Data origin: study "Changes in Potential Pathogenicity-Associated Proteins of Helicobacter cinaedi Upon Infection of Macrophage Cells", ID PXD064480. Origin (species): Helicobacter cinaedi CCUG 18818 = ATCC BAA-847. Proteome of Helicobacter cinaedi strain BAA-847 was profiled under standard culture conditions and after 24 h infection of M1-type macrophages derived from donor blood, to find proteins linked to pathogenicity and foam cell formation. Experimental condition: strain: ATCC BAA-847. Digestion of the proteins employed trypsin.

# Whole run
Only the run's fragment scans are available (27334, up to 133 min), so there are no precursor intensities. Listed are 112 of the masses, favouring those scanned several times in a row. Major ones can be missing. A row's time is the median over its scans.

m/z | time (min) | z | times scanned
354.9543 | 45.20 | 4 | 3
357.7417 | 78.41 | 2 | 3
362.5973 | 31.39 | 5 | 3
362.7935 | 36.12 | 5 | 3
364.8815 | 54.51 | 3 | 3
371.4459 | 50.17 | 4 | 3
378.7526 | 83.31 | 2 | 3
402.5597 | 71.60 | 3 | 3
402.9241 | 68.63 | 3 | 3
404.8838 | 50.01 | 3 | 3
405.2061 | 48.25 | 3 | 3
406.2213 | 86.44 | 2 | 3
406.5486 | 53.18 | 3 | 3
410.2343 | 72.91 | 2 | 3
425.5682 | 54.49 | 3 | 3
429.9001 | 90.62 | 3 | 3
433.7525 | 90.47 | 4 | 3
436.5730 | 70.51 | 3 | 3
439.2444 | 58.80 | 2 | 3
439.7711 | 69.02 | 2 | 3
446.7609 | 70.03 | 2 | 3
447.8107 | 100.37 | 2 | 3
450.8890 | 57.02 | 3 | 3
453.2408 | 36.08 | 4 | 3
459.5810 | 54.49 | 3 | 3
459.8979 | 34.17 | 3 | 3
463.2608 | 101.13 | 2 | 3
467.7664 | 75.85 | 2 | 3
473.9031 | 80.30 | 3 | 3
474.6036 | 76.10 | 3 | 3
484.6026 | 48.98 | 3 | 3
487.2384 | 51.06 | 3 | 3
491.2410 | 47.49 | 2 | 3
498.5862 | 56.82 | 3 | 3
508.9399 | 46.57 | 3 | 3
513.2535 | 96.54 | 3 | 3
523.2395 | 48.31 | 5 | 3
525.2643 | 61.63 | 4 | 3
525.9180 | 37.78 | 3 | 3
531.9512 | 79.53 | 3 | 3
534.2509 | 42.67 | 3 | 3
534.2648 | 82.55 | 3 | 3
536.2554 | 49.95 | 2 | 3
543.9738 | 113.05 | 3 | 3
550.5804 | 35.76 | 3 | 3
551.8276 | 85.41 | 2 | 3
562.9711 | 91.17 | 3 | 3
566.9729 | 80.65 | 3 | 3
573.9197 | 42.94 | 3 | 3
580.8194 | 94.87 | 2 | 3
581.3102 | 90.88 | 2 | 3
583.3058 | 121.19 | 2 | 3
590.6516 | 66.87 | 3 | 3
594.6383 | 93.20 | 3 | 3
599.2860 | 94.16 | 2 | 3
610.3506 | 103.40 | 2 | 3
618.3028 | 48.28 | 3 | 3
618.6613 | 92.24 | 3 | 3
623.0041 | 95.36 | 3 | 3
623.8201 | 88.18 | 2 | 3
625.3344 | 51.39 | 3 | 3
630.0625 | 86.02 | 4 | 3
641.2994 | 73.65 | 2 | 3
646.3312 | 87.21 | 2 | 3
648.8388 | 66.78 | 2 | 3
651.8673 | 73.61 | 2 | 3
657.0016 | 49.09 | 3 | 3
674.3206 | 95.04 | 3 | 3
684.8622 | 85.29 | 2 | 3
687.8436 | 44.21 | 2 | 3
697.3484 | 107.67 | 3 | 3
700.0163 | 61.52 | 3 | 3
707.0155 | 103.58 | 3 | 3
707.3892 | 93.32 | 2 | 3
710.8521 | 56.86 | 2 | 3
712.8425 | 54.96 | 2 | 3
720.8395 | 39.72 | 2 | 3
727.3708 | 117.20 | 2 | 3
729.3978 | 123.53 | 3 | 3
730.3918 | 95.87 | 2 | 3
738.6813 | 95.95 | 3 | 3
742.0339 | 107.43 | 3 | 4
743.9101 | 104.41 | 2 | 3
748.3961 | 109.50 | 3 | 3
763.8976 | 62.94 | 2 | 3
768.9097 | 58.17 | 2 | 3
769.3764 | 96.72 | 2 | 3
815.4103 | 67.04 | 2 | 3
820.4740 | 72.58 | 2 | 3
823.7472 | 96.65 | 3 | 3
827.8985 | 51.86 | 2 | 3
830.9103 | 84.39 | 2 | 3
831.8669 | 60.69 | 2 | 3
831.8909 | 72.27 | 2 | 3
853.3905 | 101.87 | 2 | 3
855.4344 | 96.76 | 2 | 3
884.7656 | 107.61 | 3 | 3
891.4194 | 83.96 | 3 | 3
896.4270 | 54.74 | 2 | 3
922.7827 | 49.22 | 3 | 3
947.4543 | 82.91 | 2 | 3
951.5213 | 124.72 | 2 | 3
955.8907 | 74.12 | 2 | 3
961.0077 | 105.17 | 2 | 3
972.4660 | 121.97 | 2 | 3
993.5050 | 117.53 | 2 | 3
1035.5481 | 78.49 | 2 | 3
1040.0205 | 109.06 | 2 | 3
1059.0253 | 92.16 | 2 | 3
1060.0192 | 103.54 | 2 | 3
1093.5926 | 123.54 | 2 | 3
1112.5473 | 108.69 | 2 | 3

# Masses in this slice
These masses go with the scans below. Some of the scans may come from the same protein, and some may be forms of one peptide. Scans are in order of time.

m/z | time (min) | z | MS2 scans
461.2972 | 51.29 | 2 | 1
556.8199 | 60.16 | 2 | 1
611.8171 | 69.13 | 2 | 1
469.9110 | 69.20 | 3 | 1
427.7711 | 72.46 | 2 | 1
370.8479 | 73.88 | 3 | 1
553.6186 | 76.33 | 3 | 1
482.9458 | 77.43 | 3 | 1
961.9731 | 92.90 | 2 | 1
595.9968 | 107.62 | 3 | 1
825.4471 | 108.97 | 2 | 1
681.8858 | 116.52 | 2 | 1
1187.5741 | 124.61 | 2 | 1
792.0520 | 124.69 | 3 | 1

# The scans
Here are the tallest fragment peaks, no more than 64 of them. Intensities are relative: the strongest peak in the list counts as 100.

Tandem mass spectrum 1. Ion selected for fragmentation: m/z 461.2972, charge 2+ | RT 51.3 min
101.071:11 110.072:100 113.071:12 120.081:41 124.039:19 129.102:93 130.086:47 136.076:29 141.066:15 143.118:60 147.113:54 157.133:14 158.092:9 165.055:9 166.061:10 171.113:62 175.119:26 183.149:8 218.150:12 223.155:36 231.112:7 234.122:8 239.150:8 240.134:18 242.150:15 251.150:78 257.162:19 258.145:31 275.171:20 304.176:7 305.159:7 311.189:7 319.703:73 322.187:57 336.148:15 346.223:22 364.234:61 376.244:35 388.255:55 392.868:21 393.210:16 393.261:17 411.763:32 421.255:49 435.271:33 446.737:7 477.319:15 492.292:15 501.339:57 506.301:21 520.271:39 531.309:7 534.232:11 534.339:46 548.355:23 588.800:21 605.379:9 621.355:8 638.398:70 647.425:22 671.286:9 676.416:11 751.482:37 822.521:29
Matched peaks:
101.071  imm(Q)
110.072  imm(H)
129.102  y(1)-H2O
130.086  y(1)-NH3
143.118  a(2)
147.113  y(1)
171.113  b(2)
223.155  int LH-CO
242.150  int LQ
251.150  int LH
257.162  y(2)-H2O
258.145  y(2)-NH3
275.171  y(2)
311.189  y(5)-NH3^2
319.703  y(5)^2
322.187  int ALH
364.234  int LHI
376.244  y(6)^2
388.255  y(3)
393.261  a(4)
411.763  y(7)^2
421.255  b(4)
435.271  int ALHI
477.319  int LHIL
492.292  int HILQ
501.339  y(4)
534.339  b(5)
638.398  y(5)
647.425  b(6)
751.482  y(6)
822.521  y(7)
Suggested sequence: VALHILQK [secure]

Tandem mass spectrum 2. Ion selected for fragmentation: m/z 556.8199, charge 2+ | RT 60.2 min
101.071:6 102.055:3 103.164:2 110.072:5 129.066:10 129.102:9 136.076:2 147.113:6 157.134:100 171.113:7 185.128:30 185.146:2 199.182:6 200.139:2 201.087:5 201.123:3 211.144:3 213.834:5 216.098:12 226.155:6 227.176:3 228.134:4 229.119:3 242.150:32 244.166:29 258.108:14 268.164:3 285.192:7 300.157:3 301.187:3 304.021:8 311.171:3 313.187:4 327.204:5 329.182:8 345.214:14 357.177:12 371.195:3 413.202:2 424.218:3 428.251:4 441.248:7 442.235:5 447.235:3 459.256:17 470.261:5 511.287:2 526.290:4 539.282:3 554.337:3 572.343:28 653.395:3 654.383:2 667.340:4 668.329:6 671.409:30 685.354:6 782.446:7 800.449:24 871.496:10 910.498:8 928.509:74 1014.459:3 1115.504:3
Matched peaks:
101.071  int GA-CO
102.055  imm(E)
129.066  int GA
129.102  y(1)-H2O
147.113  y(1)
157.134  a(2)
171.113  int LG
185.128  b(2)
200.139  int IN-CO
201.087  int AE
201.123  int EV-CO
216.098  int NT
226.155  y(2)-H2O
228.134  int IN
229.119  int EV
242.150  b(3)
244.166  y(2)
258.108  int GAE
285.192  a(4)
300.157  int AEV
311.171  int INT-H2O
313.187  b(4)
327.204  y(3)-H2O
329.182  int INT
345.214  y(3)
357.177  int GAEV
371.195  int LGAE
424.218  b(5)-H2O
428.251  int VINT
441.248  y(4)-H2O
459.256  y(4)
572.343  y(5)
653.395  y(6)-H2O
654.383  b(7)
671.409  y(6)
782.446  y(7)-H2O
800.449  y(7)
871.496  y(8)
910.498  y(9)-H2O
928.509  y(9)
Suggested sequence: ALGAEVINTPK [secure]

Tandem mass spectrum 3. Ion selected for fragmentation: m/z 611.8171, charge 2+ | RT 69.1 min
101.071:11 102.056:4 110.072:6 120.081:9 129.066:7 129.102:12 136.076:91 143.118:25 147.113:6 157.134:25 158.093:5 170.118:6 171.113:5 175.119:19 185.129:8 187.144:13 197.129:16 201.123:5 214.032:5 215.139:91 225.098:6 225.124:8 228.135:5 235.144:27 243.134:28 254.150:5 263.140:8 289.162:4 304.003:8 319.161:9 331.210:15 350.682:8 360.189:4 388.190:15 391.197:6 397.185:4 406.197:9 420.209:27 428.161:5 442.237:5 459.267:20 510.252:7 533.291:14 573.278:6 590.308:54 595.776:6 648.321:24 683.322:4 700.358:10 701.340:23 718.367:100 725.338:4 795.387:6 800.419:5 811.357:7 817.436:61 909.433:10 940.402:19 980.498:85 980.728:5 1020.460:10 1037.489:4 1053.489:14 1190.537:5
Matched peaks:
101.071  imm(Q)
102.056  a(1)
136.076  imm(Y)
158.093  y(1)-NH3
175.119  y(1)
215.139  a(2)
225.124  b(2)-H2O
228.135  int VQ
235.144  int YV-CO
243.134  b(2)
263.140  int YV
331.210  y(3)
388.190  b(3)-H2O
391.197  int YVQ
406.197  b(3)
442.237  y(4)-NH3
459.267  y(4)
573.278  y(5)-NH3
590.308  y(5)
701.340  y(6)-NH3
718.367  y(6)
817.436  y(7)
980.498  y(8)
Suggested sequence: EIYVQMQGVR [secure]
Probably mixed in: GITIATSHIEYETENR, charge 3, m/z 611.97; its peaks: b(2) 171.113, y(2) 289.162, y(6) 811.357, y(7) 940.402, y(8) 1053.489, y(9) 1190.537

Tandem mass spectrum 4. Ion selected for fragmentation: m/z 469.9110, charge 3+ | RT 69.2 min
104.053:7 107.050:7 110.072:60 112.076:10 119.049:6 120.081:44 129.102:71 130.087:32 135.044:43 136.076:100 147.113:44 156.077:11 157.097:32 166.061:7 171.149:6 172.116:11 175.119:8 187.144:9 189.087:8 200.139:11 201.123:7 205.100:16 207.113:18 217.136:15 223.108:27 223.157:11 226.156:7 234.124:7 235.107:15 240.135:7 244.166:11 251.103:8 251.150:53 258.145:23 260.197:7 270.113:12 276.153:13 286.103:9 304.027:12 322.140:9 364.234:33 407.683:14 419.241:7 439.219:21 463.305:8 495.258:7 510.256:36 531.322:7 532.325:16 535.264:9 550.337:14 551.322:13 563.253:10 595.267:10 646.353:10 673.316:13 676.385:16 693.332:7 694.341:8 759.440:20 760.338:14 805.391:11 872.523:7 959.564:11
Matched peaks:
104.053  imm(M)
129.102  y(1)-H2O
130.087  y(1)-NH3
147.113  y(1)
205.100  a(2)
258.145  y(2)-H2O
276.153  y(2)
531.322  y(4)
646.353  y(5)
759.440  y(6)
872.523  y(7)
959.564  y(8)
Suggested sequence: TMDTSLIDRVEK [secure]

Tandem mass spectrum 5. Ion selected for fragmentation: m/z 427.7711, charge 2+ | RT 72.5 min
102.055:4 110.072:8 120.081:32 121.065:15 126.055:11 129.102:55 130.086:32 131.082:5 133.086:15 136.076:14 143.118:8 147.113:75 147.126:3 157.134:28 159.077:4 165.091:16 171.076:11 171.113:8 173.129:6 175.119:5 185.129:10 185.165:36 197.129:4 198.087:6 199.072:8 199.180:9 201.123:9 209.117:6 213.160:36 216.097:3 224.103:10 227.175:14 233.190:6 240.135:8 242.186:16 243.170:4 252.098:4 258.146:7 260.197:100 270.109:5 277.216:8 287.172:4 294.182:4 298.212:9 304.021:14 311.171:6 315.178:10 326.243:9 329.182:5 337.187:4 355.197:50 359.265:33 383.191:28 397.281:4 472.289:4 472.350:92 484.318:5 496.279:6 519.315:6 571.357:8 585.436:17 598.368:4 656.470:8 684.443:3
Matched peaks:
129.102  y(1)-H2O
130.086  y(1)-NH3
147.113  y(1)
157.134  a(2)
185.129  b(2)
298.212  b(3)
397.281  b(4)
Suggested sequence: AILVVPDK [outside chance]

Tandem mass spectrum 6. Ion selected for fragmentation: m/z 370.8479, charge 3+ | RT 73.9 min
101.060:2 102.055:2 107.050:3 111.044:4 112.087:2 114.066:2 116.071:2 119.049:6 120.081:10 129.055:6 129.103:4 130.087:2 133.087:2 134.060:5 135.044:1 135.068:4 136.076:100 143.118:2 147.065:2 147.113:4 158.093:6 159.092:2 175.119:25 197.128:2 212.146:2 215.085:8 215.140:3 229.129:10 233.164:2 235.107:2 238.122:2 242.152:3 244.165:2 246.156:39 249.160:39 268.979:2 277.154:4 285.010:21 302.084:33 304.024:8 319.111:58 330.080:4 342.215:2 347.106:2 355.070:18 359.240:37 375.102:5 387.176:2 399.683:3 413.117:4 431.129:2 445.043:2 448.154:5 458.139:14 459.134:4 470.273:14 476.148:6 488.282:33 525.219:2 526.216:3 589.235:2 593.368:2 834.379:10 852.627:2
Matched peaks: nothing assigned
Suggested sequence: not identified

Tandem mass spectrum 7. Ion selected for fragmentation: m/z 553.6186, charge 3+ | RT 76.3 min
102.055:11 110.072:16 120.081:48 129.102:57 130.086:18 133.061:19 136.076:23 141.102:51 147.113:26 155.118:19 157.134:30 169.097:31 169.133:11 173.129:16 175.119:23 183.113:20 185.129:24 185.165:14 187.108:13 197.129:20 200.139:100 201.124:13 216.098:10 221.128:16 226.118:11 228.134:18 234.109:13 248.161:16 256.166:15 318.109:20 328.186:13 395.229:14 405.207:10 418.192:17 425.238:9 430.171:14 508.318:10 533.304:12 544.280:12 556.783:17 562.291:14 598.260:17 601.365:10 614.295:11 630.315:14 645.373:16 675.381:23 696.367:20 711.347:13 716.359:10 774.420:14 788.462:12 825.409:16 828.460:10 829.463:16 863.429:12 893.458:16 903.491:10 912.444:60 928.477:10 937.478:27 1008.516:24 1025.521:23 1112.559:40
Matched peaks:
102.055  imm(E)
120.081  imm(F)
136.076  imm(Y)
175.119  y(1)
200.139  a(2)
228.134  b(2)
405.207  y(3)
533.304  y(4)
556.783  y(9)^2
630.315  y(10)^2
696.367  y(5)
716.359  y(12)^2
825.409  y(6)
912.444  y(7)
1025.521  y(8)
1112.559  y(9)
Suggested sequence: NIATFSLSEYKTER [secure]

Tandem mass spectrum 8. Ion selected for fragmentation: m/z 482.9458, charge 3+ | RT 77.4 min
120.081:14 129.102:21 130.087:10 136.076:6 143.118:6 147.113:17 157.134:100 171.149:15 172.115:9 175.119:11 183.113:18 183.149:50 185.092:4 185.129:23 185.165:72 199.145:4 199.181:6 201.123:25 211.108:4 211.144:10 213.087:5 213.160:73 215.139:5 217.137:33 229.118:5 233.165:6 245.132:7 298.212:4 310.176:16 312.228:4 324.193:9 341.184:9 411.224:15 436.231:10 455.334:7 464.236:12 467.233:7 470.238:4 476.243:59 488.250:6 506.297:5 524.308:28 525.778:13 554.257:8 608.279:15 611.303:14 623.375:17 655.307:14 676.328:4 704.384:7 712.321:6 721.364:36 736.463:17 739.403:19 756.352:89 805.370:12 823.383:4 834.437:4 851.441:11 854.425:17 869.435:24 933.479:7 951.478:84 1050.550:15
Matched peaks:
120.081  imm(F)
129.102  y(1)-H2O
130.087  y(1)-NH3
147.113  y(1)
157.134  a(2)
185.129  b(2)
298.212  b(3)
312.228  int LVV
341.184  int PDK
464.236  y(4)
467.233  y(8)-H2O^2
476.243  y(8)^2
488.250  int PDKF
525.778  y(9)^2
611.303  y(5)
676.328  int PDKFST
739.403  y(6)
854.425  y(7)
951.478  y(8)
1050.550  y(9)
Suggested sequence: AILVVPDKFSTEK [secure]
Probably mixed in: EVLVLTYK, charge 2, m/z 482.79; its peaks: b(2) 229.118, y(2) 310.176, y(3) 411.224, y(4) 524.308, y(5) 623.375, y(6) 736.463

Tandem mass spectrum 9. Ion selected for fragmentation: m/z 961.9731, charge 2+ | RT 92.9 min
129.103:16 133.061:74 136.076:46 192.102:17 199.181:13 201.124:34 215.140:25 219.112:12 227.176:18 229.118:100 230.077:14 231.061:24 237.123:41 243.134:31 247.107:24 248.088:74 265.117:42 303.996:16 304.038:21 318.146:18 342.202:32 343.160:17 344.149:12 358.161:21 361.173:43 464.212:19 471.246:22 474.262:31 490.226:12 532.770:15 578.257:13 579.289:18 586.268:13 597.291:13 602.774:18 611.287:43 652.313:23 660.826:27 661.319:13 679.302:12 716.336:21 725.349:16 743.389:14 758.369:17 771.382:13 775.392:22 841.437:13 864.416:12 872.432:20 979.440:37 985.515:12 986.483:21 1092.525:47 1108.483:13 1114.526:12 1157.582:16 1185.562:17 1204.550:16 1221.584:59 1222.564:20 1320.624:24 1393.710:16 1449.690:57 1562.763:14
Matched peaks:
133.061  y(1)
136.076  imm(Y)
199.181  int IL-CO
201.124  int DI-CO
215.140  int IE-CO
227.176  int IL
229.118  int DI
230.077  y(2)-H2O
231.061  y(2)-NH3
237.123  a(2)
243.134  int IE
247.107  b(2)-H2O
248.088  y(2)
265.117  b(2)
318.146  b(3)-H2O
342.202  int IEV
343.160  y(3)-H2O
344.149  y(3)-NH3
358.161  int DIE
361.173  y(3)
464.212  b(4)
471.246  int IEVE
474.262  y(4)
490.226  b(9)^2
578.257  b(5)
586.268  y(5)-NH3
602.774  b(11)-NH3^2
611.287  b(11)^2
652.313  b(12)-NH3^2
660.826  b(12)^2
679.302  b(6)
716.336  b(13)-H2O^2
725.349  b(13)^2
864.416  b(8)
979.440  b(9)
1092.525  b(10)
1204.550  b(11)-NH3
1221.584  b(11)
1320.624  b(12)
1449.690  b(13)
1562.763  b(14)
Suggested sequence: YTAQNTGKDIEVEILDN [secure]

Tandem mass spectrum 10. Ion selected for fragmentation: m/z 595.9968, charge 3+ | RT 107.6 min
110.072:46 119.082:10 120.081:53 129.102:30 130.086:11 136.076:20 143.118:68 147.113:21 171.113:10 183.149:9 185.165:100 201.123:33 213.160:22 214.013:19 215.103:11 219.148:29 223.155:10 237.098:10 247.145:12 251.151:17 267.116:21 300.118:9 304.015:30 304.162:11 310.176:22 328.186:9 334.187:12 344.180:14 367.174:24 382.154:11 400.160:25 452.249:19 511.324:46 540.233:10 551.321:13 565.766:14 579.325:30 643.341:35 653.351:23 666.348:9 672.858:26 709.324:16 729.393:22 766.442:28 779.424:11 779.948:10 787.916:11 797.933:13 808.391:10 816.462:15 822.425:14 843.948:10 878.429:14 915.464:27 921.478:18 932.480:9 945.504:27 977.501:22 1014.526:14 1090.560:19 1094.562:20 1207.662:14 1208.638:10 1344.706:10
Matched peaks:
110.072  imm(H)
129.102  y(1)-H2O
130.086  y(1)-NH3
136.076  imm(Y)
147.113  y(1)
185.165  a(2)
213.160  b(2)
310.176  y(2)
328.186  int DVL
344.180  int LTE
367.174  int TQH
579.325  b(5)
653.351  y(5)
672.858  y(11)^2
766.442  y(6)
843.948  y(14)^2
921.478  b(8)
1094.562  y(9)
1207.662  y(10)
1344.706  y(11)
Suggested sequence: VITQHLNDVLTELYK [secure]

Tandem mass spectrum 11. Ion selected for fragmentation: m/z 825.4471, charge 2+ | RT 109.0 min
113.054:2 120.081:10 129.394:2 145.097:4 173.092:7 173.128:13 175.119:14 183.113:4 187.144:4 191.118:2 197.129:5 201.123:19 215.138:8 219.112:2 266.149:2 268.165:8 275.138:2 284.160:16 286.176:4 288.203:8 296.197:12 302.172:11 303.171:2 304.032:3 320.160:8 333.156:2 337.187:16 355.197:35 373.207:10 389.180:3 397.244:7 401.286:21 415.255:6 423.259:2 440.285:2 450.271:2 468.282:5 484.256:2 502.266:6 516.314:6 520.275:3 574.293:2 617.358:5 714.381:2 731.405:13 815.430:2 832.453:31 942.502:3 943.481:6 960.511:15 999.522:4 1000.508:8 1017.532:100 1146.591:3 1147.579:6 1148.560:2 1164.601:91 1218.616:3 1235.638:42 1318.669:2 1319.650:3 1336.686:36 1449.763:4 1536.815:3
Matched peaks:
120.081  imm(F)
145.097  int TA-CO
173.092  int TA
173.128  a(2)
175.119  y(1)
183.113  b(2)-H2O
187.144  int IT-CO
191.118  int AF-CO
197.129  int IT-H2O
201.123  b(2)
215.138  int IT
219.112  int AF
268.165  int ITA-H2O
284.160  int SIT-H2O
286.176  int ITA
288.203  y(2)
296.197  b(3)-H2O
302.172  int SIT
320.160  int TAF
333.156  int FGQ
373.207  int SITA
397.244  b(4)-H2O
401.286  y(3)
415.255  b(4)
468.282  b(5)-H2O
516.314  y(4)
574.293  y(10)-NH3^2
617.358  y(5)
714.381  y(6)-NH3
731.405  y(6)
815.430  y(7)-NH3
832.453  y(7)
942.502  y(8)-H2O
943.481  y(8)-NH3
960.511  y(8)
999.522  y(9)-H2O
1000.508  y(9)-NH3
1017.532  y(9)
1146.591  y(10)-H2O
1147.579  y(10)-NH3
1164.601  y(10)
1218.616  y(11)-NH3
1235.638  y(11)
1318.669  y(12)-H2O
1319.650  y(12)-NH3
1336.686  y(12)
1449.763  y(13)
1536.815  y(14)
Suggested sequence: ISITAFGQTNTDILR [secure]

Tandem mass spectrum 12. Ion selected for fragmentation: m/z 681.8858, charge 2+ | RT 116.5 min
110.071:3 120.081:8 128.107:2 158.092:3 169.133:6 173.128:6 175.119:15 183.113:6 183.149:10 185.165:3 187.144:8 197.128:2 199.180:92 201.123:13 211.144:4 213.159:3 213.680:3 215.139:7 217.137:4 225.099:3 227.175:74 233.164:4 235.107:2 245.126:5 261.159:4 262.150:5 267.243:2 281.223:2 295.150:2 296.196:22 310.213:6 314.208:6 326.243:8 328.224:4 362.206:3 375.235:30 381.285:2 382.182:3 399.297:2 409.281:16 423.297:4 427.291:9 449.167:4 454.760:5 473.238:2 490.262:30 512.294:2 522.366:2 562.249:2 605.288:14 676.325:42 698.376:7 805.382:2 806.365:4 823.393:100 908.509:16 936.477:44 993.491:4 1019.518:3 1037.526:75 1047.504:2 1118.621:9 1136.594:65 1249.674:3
Matched peaks:
120.081  imm(F)
158.092  y(1)-NH3
173.128  int VT-CO
175.119  y(1)
183.113  int VT-H2O
185.165  int IV-CO
187.144  int TL-CO
197.128  int TL-H2O
199.180  a(2)
201.123  int VT
213.159  int IV
215.139  int TL
227.175  b(2)
233.164  int LF-CO
245.126  y(2)-NH3
261.159  int LF
262.150  y(2)
296.196  int IVT-H2O
314.208  int IVT
326.243  b(3)
362.206  int TLF
375.235  y(3)
399.297  a(4)
409.281  b(4)-H2O
427.291  b(4)
449.167  int FADD
473.238  y(4)-NH3
490.262  y(4)
522.366  b(5)-H2O
605.288  y(5)
676.325  y(6)
805.382  y(7)-H2O
806.365  y(7)-NH3
823.393  y(7)
936.477  y(8)
1019.518  y(9)-H2O
1037.526  y(9)
1136.594  y(10)
1249.674  y(11)
Suggested sequence: LIVTLFADDLSR [secure]

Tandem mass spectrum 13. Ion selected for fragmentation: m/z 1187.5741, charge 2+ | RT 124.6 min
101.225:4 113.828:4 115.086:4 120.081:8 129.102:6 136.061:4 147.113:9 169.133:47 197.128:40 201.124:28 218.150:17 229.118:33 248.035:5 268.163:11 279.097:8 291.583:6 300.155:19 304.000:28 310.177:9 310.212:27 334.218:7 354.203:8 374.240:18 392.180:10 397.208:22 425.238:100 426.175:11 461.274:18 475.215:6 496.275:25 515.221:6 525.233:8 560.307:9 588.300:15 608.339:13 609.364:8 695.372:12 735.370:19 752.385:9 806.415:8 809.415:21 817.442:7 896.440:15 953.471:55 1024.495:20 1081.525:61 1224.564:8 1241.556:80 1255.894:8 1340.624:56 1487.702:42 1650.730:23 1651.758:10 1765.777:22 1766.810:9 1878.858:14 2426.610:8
Matched peaks:
120.081  imm(F)
129.102  y(1)-H2O
147.113  y(1)
169.133  int PV-CO
197.128  int PV
201.124  a(2)
218.150  y(2)
229.118  b(2)
268.163  int APV
279.097  int DY
300.155  b(3)
310.212  int PVL
374.240  y(4)
392.180  int LDY
397.208  b(4)
425.238  int PVLD
461.274  y(5)
496.275  b(5)
525.233  int DYFV
588.300  int PVLDY
608.339  y(6)
609.364  b(6)
695.372  y(7)
735.370  y(8)-NH3
752.385  y(8)
809.415  y(9)
896.440  y(10)
953.471  y(11)
1024.495  y(12)
1081.525  y(13)
1241.556  y(14)
1340.624  y(15)
1487.702  y(16)
1765.777  y(18)
1766.810  b(18)
1878.858  y(19)
Suggested sequence: DLAPVLDYFVC[+57.0215]GAGSGGSFSGVAK [secure]

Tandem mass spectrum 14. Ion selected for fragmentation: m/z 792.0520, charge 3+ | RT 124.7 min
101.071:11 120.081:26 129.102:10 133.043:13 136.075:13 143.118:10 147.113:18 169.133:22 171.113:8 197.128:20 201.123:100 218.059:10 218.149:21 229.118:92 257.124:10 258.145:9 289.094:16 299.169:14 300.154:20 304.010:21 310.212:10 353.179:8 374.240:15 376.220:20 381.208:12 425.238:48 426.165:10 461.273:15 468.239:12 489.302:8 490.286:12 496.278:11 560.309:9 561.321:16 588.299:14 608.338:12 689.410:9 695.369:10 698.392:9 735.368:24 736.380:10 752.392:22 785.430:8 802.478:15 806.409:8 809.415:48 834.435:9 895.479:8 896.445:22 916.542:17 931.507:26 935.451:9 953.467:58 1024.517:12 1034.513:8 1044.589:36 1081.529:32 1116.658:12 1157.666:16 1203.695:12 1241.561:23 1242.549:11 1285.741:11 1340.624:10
Same neutral mass as scan 13, at another charge and at about the same time. Recurring here: that scan's y(7), y(8), y(9), y(10), y(11), y(13), y(14) and y(15).
Matched peaks:
120.081  imm(F)
129.102  y(1)-H2O
133.043  imm(C(cam))
136.075  imm(Y)
147.113  y(1)
169.133  int PV-CO
197.128  int PV
201.123  a(2)
218.059  int C[+57.0215]G
218.149  y(2)
229.118  b(2)
289.094  int C[+57.0215]GA
300.154  b(3)
310.212  int PVL
374.240  y(4)
425.238  int PVLD
426.165  int DYF
461.273  y(5)
496.278  b(5)
588.299  int PVLDY
608.338  y(6)
695.369  y(7)
735.368  y(8)-NH3
752.392  y(8)
809.415  y(9)
896.445  y(10)
935.451  y(11)-H2O
953.467  y(11)
1034.513  b(9)
1081.529  y(13)
1241.561  y(14)
1340.624  y(15)
Suggested sequence: DLAPVLDYFVC[+57.0215]GAGSGGSFSGVAK [secure]
Probably mixed in: GLQQLLEQIATLEK, charge 2, m/z 792.45; its peaks: b(2) 171.113, b(3) 299.169, y(4) 490.286, y(5) 561.321, y(8) 931.507, y(9) 1044.589, y(11) 1285.741

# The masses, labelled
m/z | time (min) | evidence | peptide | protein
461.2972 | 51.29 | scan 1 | VALHILQK | cysteine synthase (A0AAI8MLZ8)
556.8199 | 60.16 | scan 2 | ALGAEVINTPK | cysteine synthase (A0AAI8MLZ8)
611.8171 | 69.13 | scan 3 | EIYVQMQGVR | cysteine synthase (A0AAI8MLZ8)
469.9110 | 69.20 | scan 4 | TMDTSLIDRVEK | cysteine synthase (A0AAI8MLZ8)
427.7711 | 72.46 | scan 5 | AILVVPDK (only a guess) | cysteine synthase (A0AAI8MLZ8), if the peptide is right
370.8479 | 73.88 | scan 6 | unknown | -
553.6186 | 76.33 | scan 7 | NIATFSLSEYKTER | Uncharacterized protein (A0AAI8MKN4)
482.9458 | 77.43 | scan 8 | AILVVPDKFSTEK | cysteine synthase (A0AAI8MLZ8)
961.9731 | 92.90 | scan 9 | YTAQNTGKDIEVEILDN | Uncharacterized protein (A0AAI8MKN4)
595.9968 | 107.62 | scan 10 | VITQHLNDVLTELYK | Uncharacterized protein (A0AAI8MKN4)
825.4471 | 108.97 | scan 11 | ISITAFGQTNTDILR | Uncharacterized protein (A0AAI8MKN4)
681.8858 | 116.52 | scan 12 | LIVTLFADDLSR | cysteine synthase (A0AAI8MLZ8)
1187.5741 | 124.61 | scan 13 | DLAPVLDYFVC[+57.0215]GAGSGGSFSGVAK | cysteine synthase (A0AAI8MLZ8)
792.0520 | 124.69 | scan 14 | DLAPVLDYFVC[+57.0215]GAGSGGSFSGVAK | cysteine synthase (A0AAI8MLZ8)

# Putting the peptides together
- Scans 1, 2, 3, 4, 8, 12, 13 and 14: 7 peptides of cysteine synthase (cysK_1, A0AAI8MLZ8). These scans cover residues 46-53, 89-101, 107-117, 160-193, 235-246 and 289-300 of its 307 residues. Scan 5 may belong here too.
- Scans 7, 9, 10 and 11: 4 peptides of Uncharacterized protein (HCBAA847_0129, A0AAI8MKN4). These scans cover residues 31-59 and 73-104 of its 104 residues.